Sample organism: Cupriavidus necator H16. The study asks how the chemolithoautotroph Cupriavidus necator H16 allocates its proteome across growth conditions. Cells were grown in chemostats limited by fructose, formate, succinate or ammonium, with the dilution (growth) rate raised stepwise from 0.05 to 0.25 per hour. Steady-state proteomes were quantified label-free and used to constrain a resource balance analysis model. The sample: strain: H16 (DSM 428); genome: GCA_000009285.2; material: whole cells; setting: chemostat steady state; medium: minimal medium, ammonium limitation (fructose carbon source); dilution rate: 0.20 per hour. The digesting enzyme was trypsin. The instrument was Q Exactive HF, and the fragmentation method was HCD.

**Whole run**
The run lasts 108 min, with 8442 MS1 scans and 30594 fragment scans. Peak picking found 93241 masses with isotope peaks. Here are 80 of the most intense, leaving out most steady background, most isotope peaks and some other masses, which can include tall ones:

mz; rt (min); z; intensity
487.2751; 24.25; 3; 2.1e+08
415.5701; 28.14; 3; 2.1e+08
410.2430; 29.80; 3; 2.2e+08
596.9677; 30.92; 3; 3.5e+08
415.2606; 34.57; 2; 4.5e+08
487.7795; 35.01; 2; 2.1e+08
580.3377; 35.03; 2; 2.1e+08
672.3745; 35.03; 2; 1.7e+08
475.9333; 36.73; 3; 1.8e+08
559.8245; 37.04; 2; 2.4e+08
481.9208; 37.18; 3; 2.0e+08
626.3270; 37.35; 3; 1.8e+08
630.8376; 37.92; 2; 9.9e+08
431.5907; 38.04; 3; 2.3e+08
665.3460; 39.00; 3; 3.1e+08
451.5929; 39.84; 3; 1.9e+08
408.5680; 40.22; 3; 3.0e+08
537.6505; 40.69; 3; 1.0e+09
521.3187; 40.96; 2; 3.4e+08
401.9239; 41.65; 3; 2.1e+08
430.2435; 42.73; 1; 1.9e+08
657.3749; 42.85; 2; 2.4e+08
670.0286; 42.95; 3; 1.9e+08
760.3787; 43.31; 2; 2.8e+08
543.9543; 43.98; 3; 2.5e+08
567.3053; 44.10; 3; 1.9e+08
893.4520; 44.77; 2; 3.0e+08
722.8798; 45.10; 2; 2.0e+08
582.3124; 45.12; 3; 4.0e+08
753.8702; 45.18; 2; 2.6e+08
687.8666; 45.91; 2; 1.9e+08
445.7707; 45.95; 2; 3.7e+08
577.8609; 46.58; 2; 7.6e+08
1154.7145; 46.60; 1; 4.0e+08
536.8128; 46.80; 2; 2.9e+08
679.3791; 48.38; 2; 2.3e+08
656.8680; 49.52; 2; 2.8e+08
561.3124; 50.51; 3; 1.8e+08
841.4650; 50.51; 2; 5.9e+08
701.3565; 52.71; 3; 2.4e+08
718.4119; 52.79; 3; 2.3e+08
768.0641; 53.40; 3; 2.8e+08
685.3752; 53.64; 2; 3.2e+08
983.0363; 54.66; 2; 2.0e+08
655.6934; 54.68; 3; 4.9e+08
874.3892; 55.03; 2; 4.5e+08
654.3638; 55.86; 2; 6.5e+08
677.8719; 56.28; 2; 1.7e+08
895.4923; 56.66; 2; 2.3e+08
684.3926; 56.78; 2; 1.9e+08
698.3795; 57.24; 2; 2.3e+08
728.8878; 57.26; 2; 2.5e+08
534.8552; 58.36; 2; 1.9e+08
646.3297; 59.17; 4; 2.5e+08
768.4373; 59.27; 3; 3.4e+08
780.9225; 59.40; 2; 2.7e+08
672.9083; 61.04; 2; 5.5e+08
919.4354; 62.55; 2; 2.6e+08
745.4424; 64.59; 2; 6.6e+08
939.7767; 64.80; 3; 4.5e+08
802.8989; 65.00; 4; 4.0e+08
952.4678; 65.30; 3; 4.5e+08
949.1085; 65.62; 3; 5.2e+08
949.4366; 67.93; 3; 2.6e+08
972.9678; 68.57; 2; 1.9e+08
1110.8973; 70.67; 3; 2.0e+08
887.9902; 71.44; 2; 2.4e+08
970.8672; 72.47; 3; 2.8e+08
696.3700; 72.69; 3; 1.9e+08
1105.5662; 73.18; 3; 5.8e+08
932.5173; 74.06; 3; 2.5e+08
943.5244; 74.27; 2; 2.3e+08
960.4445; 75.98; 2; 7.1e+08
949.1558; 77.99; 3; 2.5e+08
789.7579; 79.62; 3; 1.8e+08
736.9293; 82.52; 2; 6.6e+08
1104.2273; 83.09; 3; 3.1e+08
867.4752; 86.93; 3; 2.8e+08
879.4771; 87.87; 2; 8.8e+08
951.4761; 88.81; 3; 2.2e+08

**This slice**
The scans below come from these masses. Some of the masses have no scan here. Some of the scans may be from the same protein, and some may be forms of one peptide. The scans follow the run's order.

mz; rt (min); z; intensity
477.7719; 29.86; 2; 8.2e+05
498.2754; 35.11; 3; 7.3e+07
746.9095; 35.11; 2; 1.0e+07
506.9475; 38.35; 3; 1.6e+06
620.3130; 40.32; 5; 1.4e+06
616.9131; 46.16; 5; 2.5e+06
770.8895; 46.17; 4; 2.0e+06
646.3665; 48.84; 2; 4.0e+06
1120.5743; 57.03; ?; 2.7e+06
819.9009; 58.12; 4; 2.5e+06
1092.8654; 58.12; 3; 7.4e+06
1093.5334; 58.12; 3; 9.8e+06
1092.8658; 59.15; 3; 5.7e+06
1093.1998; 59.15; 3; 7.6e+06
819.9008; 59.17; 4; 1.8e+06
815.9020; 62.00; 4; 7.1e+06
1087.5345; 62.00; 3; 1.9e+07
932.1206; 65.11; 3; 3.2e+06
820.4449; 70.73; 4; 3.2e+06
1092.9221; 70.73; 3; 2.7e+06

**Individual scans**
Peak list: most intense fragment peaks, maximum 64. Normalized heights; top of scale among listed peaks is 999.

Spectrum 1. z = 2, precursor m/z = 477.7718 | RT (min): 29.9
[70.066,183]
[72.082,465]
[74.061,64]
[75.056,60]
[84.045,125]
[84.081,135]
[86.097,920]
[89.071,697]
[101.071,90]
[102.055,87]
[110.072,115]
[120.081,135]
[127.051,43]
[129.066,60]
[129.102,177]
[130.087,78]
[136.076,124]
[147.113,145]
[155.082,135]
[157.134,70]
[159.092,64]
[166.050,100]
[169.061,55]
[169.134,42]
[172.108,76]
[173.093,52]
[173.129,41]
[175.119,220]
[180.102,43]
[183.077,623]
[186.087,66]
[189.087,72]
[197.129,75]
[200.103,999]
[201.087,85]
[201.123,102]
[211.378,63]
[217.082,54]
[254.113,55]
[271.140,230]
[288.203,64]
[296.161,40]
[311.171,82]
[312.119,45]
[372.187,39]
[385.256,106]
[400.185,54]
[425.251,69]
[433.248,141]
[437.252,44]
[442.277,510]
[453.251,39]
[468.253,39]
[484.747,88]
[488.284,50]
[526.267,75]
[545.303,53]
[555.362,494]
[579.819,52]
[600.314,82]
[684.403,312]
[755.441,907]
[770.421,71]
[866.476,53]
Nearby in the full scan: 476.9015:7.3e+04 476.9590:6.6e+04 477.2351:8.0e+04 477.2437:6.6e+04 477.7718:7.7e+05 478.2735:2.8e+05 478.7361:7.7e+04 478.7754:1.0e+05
Candidate sequences: {"AQAELGPLR": "99%"}
Annotated peaks:
- 200.103: b2
- 86.097: immonium L/I
- 755.441: y7
- 183.077: b2-NH3
- 442.277: y4
- 555.362: y5
- 684.403: y6
- 271.140: b3
- 175.119: y1
- 70.066: immonium P
- 433.248: y8-H2O(2+)
- 155.082: int(GP)
- 84.045: immonium E-H2O
- 385.256: y3
- 101.071: immonium Q
- 102.055: immonium E
- 201.087: int(AE)
- 172.108: a2
- 425.251: y4-NH3
- 288.203: y2
- 254.113: b3-NH3
- 400.185: b4
- 866.476: y8-NH3
- 173.093: int(AE-CO)
- 372.187: a4

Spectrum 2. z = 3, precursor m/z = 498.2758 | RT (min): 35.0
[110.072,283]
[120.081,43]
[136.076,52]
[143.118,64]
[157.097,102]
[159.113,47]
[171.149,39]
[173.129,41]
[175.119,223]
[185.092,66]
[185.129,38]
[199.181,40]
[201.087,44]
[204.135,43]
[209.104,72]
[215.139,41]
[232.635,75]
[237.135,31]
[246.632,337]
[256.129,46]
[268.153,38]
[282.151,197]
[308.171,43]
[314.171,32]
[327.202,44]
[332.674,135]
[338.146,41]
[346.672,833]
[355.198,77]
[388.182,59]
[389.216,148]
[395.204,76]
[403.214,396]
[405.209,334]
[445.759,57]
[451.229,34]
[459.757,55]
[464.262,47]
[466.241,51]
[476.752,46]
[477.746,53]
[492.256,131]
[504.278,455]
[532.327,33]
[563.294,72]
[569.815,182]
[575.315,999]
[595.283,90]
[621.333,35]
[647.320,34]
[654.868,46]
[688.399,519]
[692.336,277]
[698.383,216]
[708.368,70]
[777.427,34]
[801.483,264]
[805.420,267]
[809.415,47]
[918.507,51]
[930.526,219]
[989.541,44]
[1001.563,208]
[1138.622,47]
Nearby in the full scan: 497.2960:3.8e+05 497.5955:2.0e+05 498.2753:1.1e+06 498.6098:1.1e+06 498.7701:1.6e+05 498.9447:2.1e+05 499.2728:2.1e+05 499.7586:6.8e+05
Candidate sequences: {"PSAVHAELLAVTER": "99%"}
Annotated peaks:
- 575.315: y5
- 346.672: b7(2+)
- 688.399: y6
- 504.278: y4
- 403.214: b8(2+)
- 246.632: b5(2+)
- 405.209: y3
- 110.072: immonium H
- 692.336: b7
- 805.420: b8
- 801.483: y7
- 175.119: y1
- 930.526: y8
- 698.383: y13(2+)
- 1001.563: y9
- 282.151: b6(2+)
- 569.815: y10(2+)
- 492.256: b5
- 157.097: a2
- 355.198: b4
- 395.204: int(SAVH)
- 209.104: int(HA)
- 563.294: b6
- 185.092: b2
- 388.182: y3-NH3
- 459.757: b9(2+)
- 918.507: b9
- 464.262: a5
- 1138.622: y10
- 654.868: y12(2+)
- 256.129: b3
- 327.202: a4
- 989.541: b10
- 201.087: int(AE)
- 308.171: int(AVH)
- 338.146: int(HAE)
- 185.129: int(LA)
- 451.229: int(HAEL)
- 777.427: a8
- 314.171: int(AEL)
- 237.135: int(VH)

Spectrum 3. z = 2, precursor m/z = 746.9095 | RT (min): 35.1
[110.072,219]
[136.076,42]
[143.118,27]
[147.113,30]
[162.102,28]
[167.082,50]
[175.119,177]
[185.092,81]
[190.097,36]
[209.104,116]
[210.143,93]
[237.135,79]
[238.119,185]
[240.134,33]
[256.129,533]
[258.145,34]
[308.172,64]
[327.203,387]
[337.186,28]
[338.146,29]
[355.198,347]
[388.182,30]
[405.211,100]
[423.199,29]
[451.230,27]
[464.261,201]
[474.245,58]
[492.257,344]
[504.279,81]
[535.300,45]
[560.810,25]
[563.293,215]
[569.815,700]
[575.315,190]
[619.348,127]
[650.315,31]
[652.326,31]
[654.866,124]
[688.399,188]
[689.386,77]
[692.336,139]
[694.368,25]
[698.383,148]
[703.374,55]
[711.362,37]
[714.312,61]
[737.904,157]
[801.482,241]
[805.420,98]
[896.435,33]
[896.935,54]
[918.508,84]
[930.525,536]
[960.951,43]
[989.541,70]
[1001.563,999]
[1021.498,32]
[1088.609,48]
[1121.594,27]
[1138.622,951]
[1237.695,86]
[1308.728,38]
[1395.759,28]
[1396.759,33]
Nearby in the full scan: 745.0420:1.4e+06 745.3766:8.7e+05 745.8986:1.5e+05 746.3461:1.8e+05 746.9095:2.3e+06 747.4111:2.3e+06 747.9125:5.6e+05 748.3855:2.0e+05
Same neutral mass as scan 2, at another charge and at about the same time. Recurring here: that scan's y6, y7, y8, y9, y10, y10(2+), y12(2+) and y13(2+).
Candidate sequences: {"PSAVHAELLAVTER": "99%"}
Annotated peaks:
- 1001.563: y9
- 1138.622: y10
- 569.815: y10(2+)
- 930.525: y8
- 256.129: b3
- 327.203: a4
- 355.198: b4
- 492.257: b5
- 801.482: y7
- 110.072: immonium H
- 563.293: b6
- 464.261: a5
- 575.315: y5
- 688.399: y6
- 238.119: b3-H2O
- 175.119: y1
- 737.904: p-H2O(2+)
- 698.383: y13(2+)
- 692.336: b7
- 619.348: y11(2+)
- 654.866: y12(2+)
- 209.104: int(HA)
- 405.211: y3
- 805.420: b8
- 1237.695: y11
- 918.508: b9
- 185.092: b2
- 504.279: y4
- 237.135: int(VH)
- 989.541: b10
- 308.172: int(AVH)
- 474.245: b5-H2O
- 167.082: b2-H2O
- 1088.609: b11
- 535.300: a6
- 1308.728: y12
- 258.145: int(SAV)
- 1396.759: y13 iso1
- 240.134: int(SAV-H2O)
- 388.182: y3-NH3
- 338.146: int(HAE)
- 337.186: b4-H2O
- 1395.759: y13
- 451.230: int(HAEL)
- 1121.594: y10-NH3
- 560.810: y10-H2O(2+)

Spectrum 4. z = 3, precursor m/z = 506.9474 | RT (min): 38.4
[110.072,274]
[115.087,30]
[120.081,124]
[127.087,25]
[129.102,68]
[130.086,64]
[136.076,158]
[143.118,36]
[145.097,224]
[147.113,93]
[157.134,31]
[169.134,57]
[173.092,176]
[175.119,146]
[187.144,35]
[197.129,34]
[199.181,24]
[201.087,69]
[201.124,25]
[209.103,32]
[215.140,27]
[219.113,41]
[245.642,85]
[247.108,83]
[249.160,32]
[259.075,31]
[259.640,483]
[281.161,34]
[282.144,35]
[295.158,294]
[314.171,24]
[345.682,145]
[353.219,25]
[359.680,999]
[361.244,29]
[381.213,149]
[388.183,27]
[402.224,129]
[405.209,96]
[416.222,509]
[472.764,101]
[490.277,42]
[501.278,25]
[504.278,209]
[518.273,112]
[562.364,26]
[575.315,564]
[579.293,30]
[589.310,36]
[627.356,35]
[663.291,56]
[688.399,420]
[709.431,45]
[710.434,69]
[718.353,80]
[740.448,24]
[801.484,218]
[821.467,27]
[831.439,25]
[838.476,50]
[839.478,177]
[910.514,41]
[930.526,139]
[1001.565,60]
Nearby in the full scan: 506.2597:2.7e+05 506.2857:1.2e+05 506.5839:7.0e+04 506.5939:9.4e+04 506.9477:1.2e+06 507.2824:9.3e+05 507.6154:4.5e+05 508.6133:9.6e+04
Compared with scan 2, this peptide measures about 26.01 Da heavier. Shared peaks include that scan's y1, y3, y4, y5, y6, y7, y8 and y9. Moved by the same mass, divided by the ion's charge: that scan's b3 to 282.144, b4 to 381.213, b5 to 518.273, b5(2+) to 259.640, b6 to 589.310.
Candidate sequences: {"[Delta:H(2)C(2)]-PSAVHAELLAVTER": "80%", "anything else": "20%"}
Annotated peaks:
- 359.680: b7(2+)
- 575.315: y5
- 416.222: b8(2+)
- 259.640: b5(2+)
- 688.399: y6
- 295.158: b6(2+)
- 110.072: immonium H
- 801.484: y7
- 504.278: y4
- 173.092: int(AE-CO)
- 381.213: b4
- 175.119: y1
- 930.526: y8
- 518.273: b5
- 472.764: b9(2+)
- 405.209: y3
- 718.353: b7
- 201.087: int(AE)
- 1001.565: y9
- 490.277: a5
- 589.310: b6
- 282.144: b3
- 209.103: int(HA)
- 388.183: y3-NH3
- 201.124: int(VT)
- 831.439: b8
- 353.219: a4
- 314.171: int(AEL)

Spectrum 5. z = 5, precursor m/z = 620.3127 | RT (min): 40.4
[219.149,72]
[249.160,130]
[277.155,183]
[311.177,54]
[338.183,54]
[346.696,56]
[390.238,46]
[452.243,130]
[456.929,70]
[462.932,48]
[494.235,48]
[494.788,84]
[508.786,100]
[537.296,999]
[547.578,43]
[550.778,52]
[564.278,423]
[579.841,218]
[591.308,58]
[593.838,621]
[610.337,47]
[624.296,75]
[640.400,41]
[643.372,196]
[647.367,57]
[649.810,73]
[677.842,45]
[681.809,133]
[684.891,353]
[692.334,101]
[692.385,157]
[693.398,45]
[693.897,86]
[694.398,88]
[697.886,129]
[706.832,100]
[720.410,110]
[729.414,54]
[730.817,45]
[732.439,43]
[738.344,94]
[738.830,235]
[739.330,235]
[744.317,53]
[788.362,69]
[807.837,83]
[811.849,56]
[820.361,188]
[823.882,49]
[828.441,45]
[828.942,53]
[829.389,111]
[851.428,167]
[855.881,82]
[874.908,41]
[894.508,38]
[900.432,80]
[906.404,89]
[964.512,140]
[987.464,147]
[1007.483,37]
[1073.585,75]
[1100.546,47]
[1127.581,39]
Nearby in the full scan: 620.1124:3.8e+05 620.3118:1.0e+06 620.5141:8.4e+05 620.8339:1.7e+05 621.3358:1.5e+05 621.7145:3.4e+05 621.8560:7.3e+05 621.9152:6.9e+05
Candidate sequences: {"LRVDHAPNLGIVTAYNDM[Oxidation]LSAHQPYER at M+1": "99%"}
Annotated peaks:
- 537.296: b10(2+)
- 593.838: b11(2+)
- 564.278: y4
- 684.891: b13-H2O(2+)
- 739.330: y12(2+) iso1
- 738.830: y12(2+)
- 643.372: b12(2+)
- 820.361: y13(2+)
- 692.385: b6
- 987.464: y8
- 681.809: y11(2+)
- 452.243: b8(2+)
- 829.389: y6
- 720.410: b14-H2O(2+)
- 692.334: y5
- 508.786: b9(2+)
- 706.832: y12-CH4SO(2+)
- 906.404: y15(2+)
- 694.398: b13(2+) iso1
- 693.897: b13(2+)
- 855.881: y14(2+)
- 900.432: y7
- 624.296: y10(2+)
- 1073.585: b10
- 649.810: y11-CH4SO(2+)
- 788.362: y13-CH4SO(2+)
- 346.696: b6(2+)
- 811.849: y13-NH3(2+)
- 729.414: b14(2+)
- 311.177: b5(2+)
- 338.183: b6-NH3(2+)
- 550.778: y9(2+)
- 823.882: y14-CH4SO(2+)
- 494.235: y8(2+)
- 462.932: b13(3+)
- 1100.546: y9

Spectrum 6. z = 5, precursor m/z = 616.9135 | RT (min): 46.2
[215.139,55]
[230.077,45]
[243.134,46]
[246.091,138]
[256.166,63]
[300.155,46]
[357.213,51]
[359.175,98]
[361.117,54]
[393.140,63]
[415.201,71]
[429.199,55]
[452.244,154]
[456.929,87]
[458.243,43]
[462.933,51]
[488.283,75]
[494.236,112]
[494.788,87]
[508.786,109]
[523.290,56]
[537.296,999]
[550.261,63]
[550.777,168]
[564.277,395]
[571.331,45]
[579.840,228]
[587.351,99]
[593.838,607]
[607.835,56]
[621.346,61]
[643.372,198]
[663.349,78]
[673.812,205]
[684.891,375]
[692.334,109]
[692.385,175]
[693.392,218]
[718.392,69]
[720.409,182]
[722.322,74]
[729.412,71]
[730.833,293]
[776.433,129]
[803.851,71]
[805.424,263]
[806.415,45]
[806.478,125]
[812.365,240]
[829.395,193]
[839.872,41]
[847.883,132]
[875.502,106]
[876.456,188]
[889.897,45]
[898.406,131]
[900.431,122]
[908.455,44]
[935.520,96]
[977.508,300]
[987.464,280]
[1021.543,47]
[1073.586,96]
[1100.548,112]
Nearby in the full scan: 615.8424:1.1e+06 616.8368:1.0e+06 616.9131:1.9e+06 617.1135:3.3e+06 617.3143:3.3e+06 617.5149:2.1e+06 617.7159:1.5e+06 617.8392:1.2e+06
Candidate sequences: {"LRVDHAPNLGIVTAYNDMLSAHQPYER": "99%"}
Annotated peaks:
- 537.296: b10(2+)
- 593.838: b11(2+)
- 564.277: y4
- 684.891: b13-H2O(2+)
- 730.833: y12(2+)
- 987.464: y8
- 812.365: y13(2+)
- 673.812: y11(2+)
- 643.372: b12(2+)
- 829.395: y6
- 720.409: b14-H2O(2+)
- 692.385: b6
- 550.777: y9(2+)
- 452.244: b8(2+)
- 847.883: y14(2+)
- 898.406: y15(2+)
- 900.431: y7
- 494.236: y8(2+)
- 1100.548: y9
- 508.786: b9(2+)
- 692.334: y5
- 1073.586: b10
- 722.322: y12-NH3(2+)
- 803.851: y13-NH3(2+)
- 415.201: y6(2+)
- 729.412: b14(2+)
- 393.140: int(YND)
- 621.346: b5
- 361.117: int(NDM)
- 462.933: b13(3+)
- 889.897: y15-NH3(2+)
- 230.077: int(ND)
Probable co-eluting peptide: AAITASMVAELR (2+, m/z 616.84): b3 256.166, b4 357.213, y4 488.283, y5 587.351, y6 718.392, y7 805.424, y8 876.456, y9 977.508

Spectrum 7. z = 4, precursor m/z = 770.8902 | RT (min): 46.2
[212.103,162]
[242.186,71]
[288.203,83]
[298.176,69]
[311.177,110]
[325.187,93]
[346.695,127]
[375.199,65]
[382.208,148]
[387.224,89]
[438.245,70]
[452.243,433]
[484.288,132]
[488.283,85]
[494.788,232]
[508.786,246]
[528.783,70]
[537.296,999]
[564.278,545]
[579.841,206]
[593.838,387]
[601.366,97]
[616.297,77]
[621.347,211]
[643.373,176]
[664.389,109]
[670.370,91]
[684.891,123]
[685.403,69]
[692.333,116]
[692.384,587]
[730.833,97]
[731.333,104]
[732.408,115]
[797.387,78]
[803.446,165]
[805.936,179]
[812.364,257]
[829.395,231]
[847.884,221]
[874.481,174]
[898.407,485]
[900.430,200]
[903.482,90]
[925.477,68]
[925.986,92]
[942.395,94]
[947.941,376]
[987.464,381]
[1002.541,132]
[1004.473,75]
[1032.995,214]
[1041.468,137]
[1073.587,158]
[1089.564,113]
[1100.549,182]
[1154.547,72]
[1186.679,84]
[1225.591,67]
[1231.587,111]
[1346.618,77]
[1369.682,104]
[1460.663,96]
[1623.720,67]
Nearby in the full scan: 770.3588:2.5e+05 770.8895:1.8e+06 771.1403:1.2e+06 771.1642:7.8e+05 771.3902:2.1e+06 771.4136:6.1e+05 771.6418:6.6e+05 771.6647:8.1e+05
The same neutral mass as scan 6, at another charge and at about the same time. The peaks in common include scan 6's y6, y7, y8, y9, y12(2+), y13(2+), y14(2+) and y15(2+).
Candidate sequences: {"LRVDHAPNLGIVTAYNDMLSAHQPYER": "99%"}
Annotated peaks:
- 537.296: b10(2+)
- 692.384: b6
- 564.278: y4
- 898.407: y15(2+)
- 452.243: b8(2+)
- 593.838: b11(2+)
- 987.464: y8
- 947.941: y16(2+)
- 812.364: y13(2+)
- 508.786: b9(2+)
- 829.395: y6
- 847.884: y14(2+)
- 1032.995: y18(2+)
- 621.347: b5
- 900.430: y7
- 1100.549: y9
- 643.373: b12(2+)
- 212.103: int(PN)
- 1073.587: b10
- 382.208: int(PNLG)
- 484.288: b4
- 346.695: b6(2+)
- 684.891: b13-H2O(2+)
- 692.333: y5
- 1231.587: y10
- 311.177: b5(2+)
- 664.389: a6
- 731.333: y12(2+) iso1
- 730.833: y12(2+)
- 1460.663: y12
- 325.187: int(PNL)
- 925.986: b17(2+) iso1
- 903.482: b8
- 1186.679: b11
- 1346.618: y11
- 616.297: y10(2+)
- 528.783: b10-NH3(2+)
- 925.477: b17(2+)
- 1623.720: y13

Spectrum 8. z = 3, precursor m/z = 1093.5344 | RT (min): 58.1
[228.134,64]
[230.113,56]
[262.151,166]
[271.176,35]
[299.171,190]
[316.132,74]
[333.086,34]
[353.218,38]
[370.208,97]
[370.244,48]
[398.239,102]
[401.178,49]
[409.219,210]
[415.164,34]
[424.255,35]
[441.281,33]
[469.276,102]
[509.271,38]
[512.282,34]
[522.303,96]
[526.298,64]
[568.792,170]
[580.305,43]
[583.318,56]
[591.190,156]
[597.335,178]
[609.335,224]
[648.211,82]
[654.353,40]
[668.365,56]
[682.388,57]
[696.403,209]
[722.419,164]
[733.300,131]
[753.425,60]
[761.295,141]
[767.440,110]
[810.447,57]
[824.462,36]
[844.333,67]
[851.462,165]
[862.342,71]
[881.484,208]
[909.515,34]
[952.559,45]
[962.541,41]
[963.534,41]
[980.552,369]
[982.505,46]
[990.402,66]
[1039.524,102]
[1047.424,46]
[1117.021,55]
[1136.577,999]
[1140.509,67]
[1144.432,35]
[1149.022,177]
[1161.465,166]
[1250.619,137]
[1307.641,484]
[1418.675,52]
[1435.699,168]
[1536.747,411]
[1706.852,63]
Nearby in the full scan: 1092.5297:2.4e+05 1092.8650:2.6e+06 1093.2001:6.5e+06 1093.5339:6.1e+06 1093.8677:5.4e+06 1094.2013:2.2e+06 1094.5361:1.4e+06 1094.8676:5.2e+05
Candidate sequences: {"AVGAVAQVAGGVPAM[Oxidation]C[Carbamidomethyl]DGITQGNPGMELSLFSR at M+2": "99%"}
Annotated peaks:
- 1136.577: y10
- 1307.641: y12
- 1536.747: y14
- 980.552: b12
- 609.335: y5
- 409.219: y3
- 696.403: b8
- 881.484: b11
- 299.171: b4
- 597.335: b7
- 1149.022: y21(2+)
- 568.792: y10(2+)
- 1435.699: y13
- 262.151: y2
- 851.462: y7
- 722.419: y6
- 591.190: int(PAM[Oxidation]C[Carbamidomethyl]D)
- 1250.619: y11
- 767.440: b9
- 469.276: b6
- 398.239: b5
- 1039.524: y9
- 370.208: int(AVAQ)
- 522.303: y4
- 648.211: int(PAM[Oxidation]C[Carbamidomethyl]DG)
- 316.132: int(PAM[Oxidation])
- 1140.509: y21-NH3(2+)
- 228.134: b3
- 1706.852: y16
- 230.113: int(TQ)
- 1117.021: y21-CH4SO(2+)
- 1418.675: y13-NH3
- 401.178: int(TQGN)
- 370.244: a5
- 982.505: y8
- 952.559: a12
- 580.305: b7-NH3
- 962.541: b12-H2O
- 963.534: b12-NH3
- 824.462: b10
- 271.176: a4
- 333.086: int(C[Carbamidomethyl]DG)
- 415.164: int(PGME)
- 441.281: a6

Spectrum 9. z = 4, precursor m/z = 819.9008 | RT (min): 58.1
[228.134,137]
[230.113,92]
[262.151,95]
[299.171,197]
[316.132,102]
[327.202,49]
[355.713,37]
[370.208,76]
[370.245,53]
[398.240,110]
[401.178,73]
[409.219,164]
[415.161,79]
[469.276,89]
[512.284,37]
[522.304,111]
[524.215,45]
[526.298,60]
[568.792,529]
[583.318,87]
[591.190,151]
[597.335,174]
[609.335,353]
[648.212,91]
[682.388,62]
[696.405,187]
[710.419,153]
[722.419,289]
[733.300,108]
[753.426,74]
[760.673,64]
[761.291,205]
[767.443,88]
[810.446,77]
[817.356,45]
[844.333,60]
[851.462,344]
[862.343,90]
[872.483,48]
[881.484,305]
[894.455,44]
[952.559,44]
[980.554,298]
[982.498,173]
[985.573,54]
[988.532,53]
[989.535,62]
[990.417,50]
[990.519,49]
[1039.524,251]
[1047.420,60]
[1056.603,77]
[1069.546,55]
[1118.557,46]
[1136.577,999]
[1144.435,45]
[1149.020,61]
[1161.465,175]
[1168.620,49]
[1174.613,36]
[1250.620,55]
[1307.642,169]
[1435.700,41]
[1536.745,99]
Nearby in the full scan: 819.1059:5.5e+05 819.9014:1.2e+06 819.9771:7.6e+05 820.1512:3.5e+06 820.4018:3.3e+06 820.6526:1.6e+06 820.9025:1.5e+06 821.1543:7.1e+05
Candidate sequences: {"AVGAVAQVAGGVPAM[Oxidation]C[Carbamidomethyl]DGITQGNPGMELSLFSR": "99%"}
Annotated peaks:
- 1136.577: y10
- 568.792: y10(2+)
- 609.335: y5
- 851.462: y7
- 881.484: b11
- 980.554: b12
- 722.419: y6
- 1039.524: y9
- 299.171: b4
- 696.405: b8
- 597.335: b7
- 982.498: y8
- 1307.642: y12
- 409.219: y3
- 591.190: int(PAM[Oxidation]C[Carbamidomethyl]D)
- 228.134: b3
- 522.304: y4
- 398.240: b5
- 316.132: int(PAM[Oxidation])
- 1536.745: y14
- 262.151: y2
- 230.113: int(TQ)
- 648.212: int(PAM[Oxidation]C[Carbamidomethyl]DG)
- 469.276: b6
- 767.443: b9
- 415.161: int(PGME)
- 370.208: int(AVAQ)
- 401.178: int(TQGN)
- 1149.020: y21(2+)
- 1250.620: y11
- 370.245: a5
- 327.202: int(VGAV)
- 1118.557: y10-H2O
- 952.559: a12
- 1435.700: y13

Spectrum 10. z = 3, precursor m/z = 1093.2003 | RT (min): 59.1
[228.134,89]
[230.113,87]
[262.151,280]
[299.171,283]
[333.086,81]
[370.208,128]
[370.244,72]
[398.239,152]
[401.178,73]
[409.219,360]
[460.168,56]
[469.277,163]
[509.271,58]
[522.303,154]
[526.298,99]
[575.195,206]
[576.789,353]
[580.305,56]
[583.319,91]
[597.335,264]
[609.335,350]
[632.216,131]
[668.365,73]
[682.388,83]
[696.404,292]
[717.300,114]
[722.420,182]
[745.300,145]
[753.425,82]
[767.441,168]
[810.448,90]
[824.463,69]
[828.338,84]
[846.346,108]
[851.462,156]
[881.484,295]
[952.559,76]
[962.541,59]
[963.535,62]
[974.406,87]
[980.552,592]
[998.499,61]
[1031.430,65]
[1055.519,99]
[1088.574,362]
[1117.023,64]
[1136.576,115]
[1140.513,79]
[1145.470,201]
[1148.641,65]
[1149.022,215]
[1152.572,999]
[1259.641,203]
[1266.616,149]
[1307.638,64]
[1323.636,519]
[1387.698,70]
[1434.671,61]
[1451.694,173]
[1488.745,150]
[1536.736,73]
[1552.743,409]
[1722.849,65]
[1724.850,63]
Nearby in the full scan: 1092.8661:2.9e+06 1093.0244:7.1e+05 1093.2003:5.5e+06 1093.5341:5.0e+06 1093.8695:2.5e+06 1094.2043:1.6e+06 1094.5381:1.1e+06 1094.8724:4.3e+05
Candidate sequences: {"AVGAVAQVAGGVPAMC[Carbamidomethyl]DGITQGNPGM[Oxidation]ELSLFSR at M+1": "99%"}
Annotated peaks:
- 1152.572: y10
- 980.552: b12
- 1323.636: y12
- 1552.743: y14
- 1088.574: y10-CH4SO
- 409.219: y3
- 576.789: y10(2+)
- 609.335: y5
- 881.484: b11
- 696.404: b8
- 299.171: b4
- 262.151: y2
- 597.335: b7
- 1149.022: y21(2+)
- 575.195: int(PAMC[Carbamidomethyl]D)
- 1259.641: y12-CH4SO
- 722.420: y6
- 1451.694: y13
- 767.441: b9
- 469.277: b6
- 851.462: y7
- 522.303: y4
- 398.239: b5
- 1488.745: y14-CH4SO
- 1266.616: y11
- 632.216: int(PAMC[Carbamidomethyl]DG)
- 370.208: int(AVAQ)
- 1055.519: y9
- 228.134: b3
- 230.113: int(TQ)
- 333.086: int(C[Carbamidomethyl]DG)
- 1140.513: y21-NH3(2+)
- 952.559: a12
- 401.178: int(TQGN)
- 1536.736: b17-H2O
- 370.244: a5
- 1387.698: y13-CH4SO
- 824.463: b10
- 1148.641: b14
- 1722.849: y16
- 1117.023: y21-CH4SO(2+)
- 1724.850: b19
- 1434.671: y13-NH3
- 998.499: y8
- 962.541: b12-H2O
- 460.168: int(PAMC[Carbamidomethyl])
- 580.305: b7-NH3

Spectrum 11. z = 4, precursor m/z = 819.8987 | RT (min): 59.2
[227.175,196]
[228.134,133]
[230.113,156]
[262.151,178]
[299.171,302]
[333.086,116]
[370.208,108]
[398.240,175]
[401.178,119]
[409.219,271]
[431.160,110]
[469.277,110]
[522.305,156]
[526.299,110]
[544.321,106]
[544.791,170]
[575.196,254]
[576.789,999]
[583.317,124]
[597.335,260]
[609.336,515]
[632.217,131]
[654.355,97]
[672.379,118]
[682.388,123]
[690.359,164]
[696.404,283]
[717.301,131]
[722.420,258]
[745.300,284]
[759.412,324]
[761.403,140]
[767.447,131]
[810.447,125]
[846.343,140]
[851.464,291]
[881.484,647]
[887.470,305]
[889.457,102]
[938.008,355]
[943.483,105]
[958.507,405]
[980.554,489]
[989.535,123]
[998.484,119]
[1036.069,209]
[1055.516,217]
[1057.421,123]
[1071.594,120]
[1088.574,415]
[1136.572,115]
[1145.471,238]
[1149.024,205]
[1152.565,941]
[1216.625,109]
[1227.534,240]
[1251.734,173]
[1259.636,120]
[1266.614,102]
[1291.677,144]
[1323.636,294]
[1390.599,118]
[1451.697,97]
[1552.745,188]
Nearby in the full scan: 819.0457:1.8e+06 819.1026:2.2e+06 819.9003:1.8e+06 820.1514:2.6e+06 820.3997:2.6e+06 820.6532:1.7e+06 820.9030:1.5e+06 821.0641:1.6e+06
The same precursor as scan 9. A modification may sit on another residue here, which would move the fragments between the two sites. Shared peaks include that scan's b12, y2, y3, y4, y5, y6, y7 and y21(2+).
Candidate sequences: {"AVGAVAQVAGGVPAMC[Carbamidomethyl]DGITQGNPGM[Oxidation]ELSLFSR": "99%"}
Annotated peaks:
- 576.789: y10(2+)
- 1152.565: y10
- 881.484: b11
- 609.336: y5
- 980.554: b12
- 1088.574: y10-CH4SO
- 299.171: b4
- 1323.636: y12
- 851.464: y7
- 696.404: b8
- 409.219: y3
- 597.335: b7
- 722.420: y6
- 575.196: int(PAMC[Carbamidomethyl]D)
- 1055.516: y9
- 1149.024: y21(2+)
- 1552.745: y14
- 262.151: y2
- 398.240: b5
- 544.791: y10-CH4SO(2+)
- 230.113: int(TQ)
- 522.305: y4
- 228.134: b3
- 632.217: int(PAMC[Carbamidomethyl]DG)
- 767.447: b9
- 1259.636: y12-CH4SO
- 401.178: int(TQGN)
- 333.086: int(C[Carbamidomethyl]DG)
- 469.277: b6
- 431.160: int(PGM[Oxidation]E)
- 370.208: int(AVAQ)
- 1266.614: y11
- 1451.697: y13

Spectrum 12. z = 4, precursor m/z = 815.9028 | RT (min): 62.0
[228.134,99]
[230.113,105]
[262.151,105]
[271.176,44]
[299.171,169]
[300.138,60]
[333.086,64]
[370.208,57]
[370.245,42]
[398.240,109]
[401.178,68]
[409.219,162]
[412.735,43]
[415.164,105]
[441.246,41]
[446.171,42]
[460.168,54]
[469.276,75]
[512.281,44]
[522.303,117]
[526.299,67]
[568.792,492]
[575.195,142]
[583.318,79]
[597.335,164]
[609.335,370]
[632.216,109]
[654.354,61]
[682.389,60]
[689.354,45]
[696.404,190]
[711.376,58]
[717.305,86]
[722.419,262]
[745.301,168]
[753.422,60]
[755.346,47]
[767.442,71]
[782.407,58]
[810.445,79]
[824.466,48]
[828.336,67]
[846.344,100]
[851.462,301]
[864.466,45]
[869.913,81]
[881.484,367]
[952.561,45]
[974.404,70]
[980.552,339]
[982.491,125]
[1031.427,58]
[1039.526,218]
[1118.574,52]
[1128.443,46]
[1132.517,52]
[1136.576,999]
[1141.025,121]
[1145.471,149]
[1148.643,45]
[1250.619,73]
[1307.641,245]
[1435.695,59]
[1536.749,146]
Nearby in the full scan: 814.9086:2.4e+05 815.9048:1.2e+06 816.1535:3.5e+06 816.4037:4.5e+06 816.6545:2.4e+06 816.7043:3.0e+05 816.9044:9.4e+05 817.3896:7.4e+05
Against scan 11, the neutral mass is about 15.98 Da lighter. Recurring here: scan 11's b11, b12, y2, y3, y4, y5, y6 and y7. Moved by the same mass, divided by the ion's charge: that scan's y9 to 1039.526, y10 to 1136.576, y10(2+) to 568.792, y11 to 1250.619, y12 to 1307.641.
Candidate sequences: {"AVGAVAQVAGGVPAMC[Carbamidomethyl]DGITQGNPGMELSLFSR": "99%"}
Annotated peaks:
- 1136.576: y10
- 568.792: y10(2+)
- 609.335: y5
- 881.484: b11
- 980.552: b12
- 851.462: y7
- 722.419: y6
- 1307.641: y12
- 1039.526: y9
- 696.404: b8
- 299.171: b4
- 597.335: b7
- 409.219: y3
- 1536.749: y14
- 575.195: int(PAMC[Carbamidomethyl]D)
- 1141.025: y21(2+)
- 522.303: y4
- 398.240: b5
- 632.216: int(PAMC[Carbamidomethyl]DG)
- 262.151: y2
- 415.164: int(PGME)
- 230.113: int(TQ)
- 228.134: b3
- 469.276: b6
- 1250.619: y11
- 767.442: b9
- 401.178: int(TQGN)
- 333.086: int(C[Carbamidomethyl]DG)
- 300.138: int(PAM)
- 1435.695: y13
- 370.208: int(AVAQ)
- 460.168: int(PAMC[Carbamidomethyl])
- 1132.517: y21-NH3(2+)
- 1118.574: y10-H2O
- 824.466: b10
- 1148.643: b14
- 952.561: a12
- 271.176: a4
- 370.245: a5
- 446.171: int(C[Carbamidomethyl]DGI)

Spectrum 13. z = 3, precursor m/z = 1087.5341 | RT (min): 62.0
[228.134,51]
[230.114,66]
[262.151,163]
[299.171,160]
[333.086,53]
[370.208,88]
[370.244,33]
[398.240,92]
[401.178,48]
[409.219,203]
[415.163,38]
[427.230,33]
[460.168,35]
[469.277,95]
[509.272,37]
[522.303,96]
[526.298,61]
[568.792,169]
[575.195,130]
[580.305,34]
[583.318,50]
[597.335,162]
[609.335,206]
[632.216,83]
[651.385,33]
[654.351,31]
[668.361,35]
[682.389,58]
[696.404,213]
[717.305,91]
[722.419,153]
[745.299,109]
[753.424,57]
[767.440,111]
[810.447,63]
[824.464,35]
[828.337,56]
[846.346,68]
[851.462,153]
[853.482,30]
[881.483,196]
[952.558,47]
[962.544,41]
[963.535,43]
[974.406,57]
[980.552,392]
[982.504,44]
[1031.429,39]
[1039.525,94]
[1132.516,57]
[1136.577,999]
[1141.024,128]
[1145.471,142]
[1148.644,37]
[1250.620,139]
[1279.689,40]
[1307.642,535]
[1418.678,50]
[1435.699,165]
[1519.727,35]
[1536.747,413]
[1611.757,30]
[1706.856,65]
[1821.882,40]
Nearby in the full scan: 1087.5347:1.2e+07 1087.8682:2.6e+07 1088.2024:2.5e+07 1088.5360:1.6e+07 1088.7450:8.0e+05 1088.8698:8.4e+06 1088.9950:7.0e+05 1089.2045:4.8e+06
The same neutral mass as scan 12, in a different charge state and at about the same time. Recurring here: scan 12's y9, y10, y10(2+), y11, y12, y13, y14 and y21(2+).
Candidate sequences: {"AVGAVAQVAGGVPAMC[Carbamidomethyl]DGITQGNPGMELSLFSR": "99%"}
Annotated peaks:
- 1136.577: y10
- 1307.642: y12
- 1536.747: y14
- 980.552: b12
- 696.404: b8
- 609.335: y5
- 409.219: y3
- 881.483: b11
- 568.792: y10(2+)
- 1435.699: y13
- 262.151: y2
- 597.335: b7
- 299.171: b4
- 722.419: y6
- 851.462: y7
- 1250.620: y11
- 575.195: int(PAMC[Carbamidomethyl]D)
- 1141.024: y21(2+)
- 767.440: b9
- 522.303: y4
- 469.277: b6
- 1039.525: y9
- 398.240: b5
- 370.208: int(AVAQ)
- 632.216: int(PAMC[Carbamidomethyl]DG)
- 230.114: int(TQ)
- 1706.856: y16
- 1132.516: y21-NH3(2+)
- 333.086: int(C[Carbamidomethyl]DG)
- 228.134: b3
- 1418.678: y13-NH3
- 401.178: int(TQGN)
- 952.558: a12
- 982.504: y8
- 963.535: b12-NH3
- 962.544: b12-H2O
- 1821.882: y17
- 1279.689: b15
- 415.163: int(PGME)
- 1148.644: b14
- 1519.727: y14-NH3
- 824.464: b10
- 460.168: int(PAMC[Carbamidomethyl])
- 580.305: b7-NH3
- 370.244: a5
- 1611.757: b18

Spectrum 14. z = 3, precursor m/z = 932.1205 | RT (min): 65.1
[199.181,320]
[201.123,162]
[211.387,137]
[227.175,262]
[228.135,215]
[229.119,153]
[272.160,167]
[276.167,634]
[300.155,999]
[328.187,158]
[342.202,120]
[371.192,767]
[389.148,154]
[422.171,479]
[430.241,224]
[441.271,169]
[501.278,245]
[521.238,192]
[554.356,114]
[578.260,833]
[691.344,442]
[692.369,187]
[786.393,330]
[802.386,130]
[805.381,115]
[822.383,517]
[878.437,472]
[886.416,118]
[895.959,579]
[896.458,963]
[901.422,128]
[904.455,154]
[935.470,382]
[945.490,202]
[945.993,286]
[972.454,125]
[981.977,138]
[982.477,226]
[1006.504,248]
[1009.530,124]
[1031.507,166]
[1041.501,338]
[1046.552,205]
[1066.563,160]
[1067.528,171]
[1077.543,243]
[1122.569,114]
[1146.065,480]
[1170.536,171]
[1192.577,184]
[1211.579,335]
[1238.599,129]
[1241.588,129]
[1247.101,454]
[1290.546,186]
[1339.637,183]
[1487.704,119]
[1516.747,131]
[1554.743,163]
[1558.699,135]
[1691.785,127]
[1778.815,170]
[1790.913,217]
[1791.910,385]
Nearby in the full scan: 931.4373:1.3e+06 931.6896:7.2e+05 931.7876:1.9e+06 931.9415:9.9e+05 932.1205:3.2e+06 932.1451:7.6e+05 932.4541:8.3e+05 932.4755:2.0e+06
Candidate sequences: {"DAIAMGTAVALSHNTFDAALMLGVC[Carbamidomethyl]DK at M+2": "99%"}
Annotated peaks:
- 300.155: b3
- 578.260: y5
- 371.192: b4
- 822.383: y7
- 1146.065: y22(2+)
- 422.171: y3
- 1247.101: y24(2+)
- 691.344: y6
- 935.470: y8
- 1211.579: y23(2+)
- 1006.504: y9
- 1077.543: y10
- 982.477: y18(2+) iso1
- 521.238: y4
- 1192.577: y11
- 1339.637: y12
- 1778.815: y16
- 272.160: a3
- 1031.507: y19(2+)
- 1554.743: y14
- 201.123: int(LS)
- 981.977: y18(2+)
- 1691.785: y15

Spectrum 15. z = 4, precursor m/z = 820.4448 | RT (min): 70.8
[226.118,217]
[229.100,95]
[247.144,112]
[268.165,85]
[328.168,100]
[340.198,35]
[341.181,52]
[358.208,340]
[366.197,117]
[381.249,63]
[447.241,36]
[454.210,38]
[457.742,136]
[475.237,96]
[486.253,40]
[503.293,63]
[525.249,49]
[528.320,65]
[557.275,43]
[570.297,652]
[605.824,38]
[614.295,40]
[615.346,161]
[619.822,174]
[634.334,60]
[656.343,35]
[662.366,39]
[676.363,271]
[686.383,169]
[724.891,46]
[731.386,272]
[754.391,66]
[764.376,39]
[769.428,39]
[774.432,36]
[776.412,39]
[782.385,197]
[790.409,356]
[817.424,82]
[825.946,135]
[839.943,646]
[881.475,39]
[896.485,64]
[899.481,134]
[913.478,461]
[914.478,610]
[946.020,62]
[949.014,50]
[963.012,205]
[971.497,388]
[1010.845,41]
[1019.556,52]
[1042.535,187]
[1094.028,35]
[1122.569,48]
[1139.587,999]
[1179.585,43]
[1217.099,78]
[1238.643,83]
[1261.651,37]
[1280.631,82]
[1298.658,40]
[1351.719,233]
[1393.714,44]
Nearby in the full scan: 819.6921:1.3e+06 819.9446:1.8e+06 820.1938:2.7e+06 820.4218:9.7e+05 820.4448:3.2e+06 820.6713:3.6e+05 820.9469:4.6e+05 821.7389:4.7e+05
Candidate sequences: {"IVPGLLM[Oxidation]GALQFGHLPMVFVPAGPMASGLPNK at M+3": "50%", "IVPGLLMGALQFGHLPM[Oxidation]VFVPAGPMASGLPNK at M+3": "35%"}
Annotated peaks, taking the likeliest candidate:
- 1139.587: y12
- 570.297: y12(2+)
- 914.478: y9
- 971.497: y10
- 358.208: y3
- 226.118: int(PAG)
- 1042.535: y11
- 686.383: y7
- 615.346: y6
- 457.742: y9(2+)
- 247.144: int(VF)
- 328.168: int(PMV)
- 475.237: int(PMVF)
- 229.100: int(PM)
- 268.165: int(PGL)
- 817.424: y8
- 896.485: b17(2+)
- 381.249: int(PGLL)
- 946.020: b18(2+)
- 341.181: y3-NH3
- 1019.556: b19(2+)
- 525.249: int(PAGPMA)
- 1122.569: y12-NH3
- 557.275: int(PMASGL)
- 486.253: y10(2+)
- 454.210: int(PAGPM)
- 340.198: y3-H2O

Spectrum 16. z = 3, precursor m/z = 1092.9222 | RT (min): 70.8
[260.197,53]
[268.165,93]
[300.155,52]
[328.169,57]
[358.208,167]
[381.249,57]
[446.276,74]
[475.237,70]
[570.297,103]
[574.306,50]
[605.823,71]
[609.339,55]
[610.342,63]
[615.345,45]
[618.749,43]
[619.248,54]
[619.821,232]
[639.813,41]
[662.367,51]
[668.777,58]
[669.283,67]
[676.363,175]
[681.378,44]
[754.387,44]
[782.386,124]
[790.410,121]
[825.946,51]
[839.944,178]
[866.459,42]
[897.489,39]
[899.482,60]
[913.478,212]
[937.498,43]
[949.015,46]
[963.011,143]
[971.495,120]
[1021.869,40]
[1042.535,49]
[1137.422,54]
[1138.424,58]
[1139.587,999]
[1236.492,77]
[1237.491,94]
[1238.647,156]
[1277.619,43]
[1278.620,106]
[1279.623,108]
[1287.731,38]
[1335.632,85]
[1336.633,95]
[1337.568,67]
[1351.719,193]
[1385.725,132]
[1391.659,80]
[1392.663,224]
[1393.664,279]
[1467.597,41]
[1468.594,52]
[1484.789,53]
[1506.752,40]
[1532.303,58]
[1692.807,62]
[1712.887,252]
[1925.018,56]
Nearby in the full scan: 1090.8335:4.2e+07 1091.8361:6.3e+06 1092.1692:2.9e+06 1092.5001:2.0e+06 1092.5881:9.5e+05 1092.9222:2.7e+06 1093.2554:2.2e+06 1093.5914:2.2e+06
Candidate sequences: {"IVPGLLM[Oxidation]GALQFGHLPMVFVPAGPMASGLPNK at M+1": "85%", "anything else": "15%"}
Annotated peaks:
- 1139.587: y12
- 1712.887: y17
- 913.478: y18(2+)
- 358.208: y3
- 1238.647: y13
- 1385.725: y14
- 971.495: y10
- 570.297: y12(2+)
- 268.165: int(PGL)
- 475.237: int(PMVF)
- 1532.303: y30(2+)
- 328.169: int(PMV)
- 381.249: int(PGLL)
- 1484.789: y15
- 574.306: int(PMVFV)
- 1042.535: y11
- 615.345: y6
- 937.498: b18-NH3(2+)
- 1021.869: y30(3+)

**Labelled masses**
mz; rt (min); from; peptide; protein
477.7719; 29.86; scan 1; AQAELGPLR; edd1
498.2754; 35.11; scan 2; PSAVHAELLAVTER; edd1
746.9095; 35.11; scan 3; PSAVHAELLAVTER; edd1
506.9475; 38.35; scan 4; [Delta:H(2)C(2)]-PSAVHAELLAVTER (uncertain); edd1, if the peptide is right
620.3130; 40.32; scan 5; LRVDHAPNLGIVTAYNDM[Oxidation]LSAHQPYER at M+1; edd1
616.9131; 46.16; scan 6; LRVDHAPNLGIVTAYNDMLSAHQPYER; edd1
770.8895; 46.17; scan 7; LRVDHAPNLGIVTAYNDMLSAHQPYER; edd1
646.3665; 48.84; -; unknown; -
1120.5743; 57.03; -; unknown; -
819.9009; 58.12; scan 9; AVGAVAQVAGGVPAM[Oxidation]C[Carbamidomethyl]DGITQGNPGMELSLFSR; edd1
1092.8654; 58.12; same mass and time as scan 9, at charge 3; AVGAVAQVAGGVPAM[Oxidation]C[Carbamidomethyl]DGITQGNPGMELSLFSR; edd1
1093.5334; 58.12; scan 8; AVGAVAQVAGGVPAM[Oxidation]C[Carbamidomethyl]DGITQGNPGMELSLFSR at M+2; edd1
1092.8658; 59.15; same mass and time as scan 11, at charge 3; AVGAVAQVAGGVPAMC[Carbamidomethyl]DGITQGNPGM[Oxidation]ELSLFSR; edd1
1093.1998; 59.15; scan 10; AVGAVAQVAGGVPAMC[Carbamidomethyl]DGITQGNPGM[Oxidation]ELSLFSR at M+1; edd1
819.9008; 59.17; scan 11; AVGAVAQVAGGVPAMC[Carbamidomethyl]DGITQGNPGM[Oxidation]ELSLFSR; edd1
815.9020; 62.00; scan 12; AVGAVAQVAGGVPAMC[Carbamidomethyl]DGITQGNPGMELSLFSR; edd1
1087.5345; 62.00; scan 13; AVGAVAQVAGGVPAMC[Carbamidomethyl]DGITQGNPGMELSLFSR; edd1
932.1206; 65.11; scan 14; DAIAMGTAVALSHNTFDAALMLGVC[Carbamidomethyl]DK at M+2; edd1
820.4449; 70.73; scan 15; IVPGLLM[Oxidation]GALQFGHLPMVFVPAGPMASGLPNK at M+3 (site uncertain); edd1
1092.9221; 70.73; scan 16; IVPGLLM[Oxidation]GALQFGHLPMVFVPAGPMASGLPNK at M+1; edd1

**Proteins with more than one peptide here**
- Scans 1, 2, 3, 5, 6, 7, 8, 9, 10, 11, 12, 13, 14, 15 and 16: 6 peptides of Phosphogluconate dehydratase (edd1, Q0KCF2). These scans cover residues 2-15, 34-42, 64-90 and 101-192 of its 631 residues. Scan 4 may belong here too.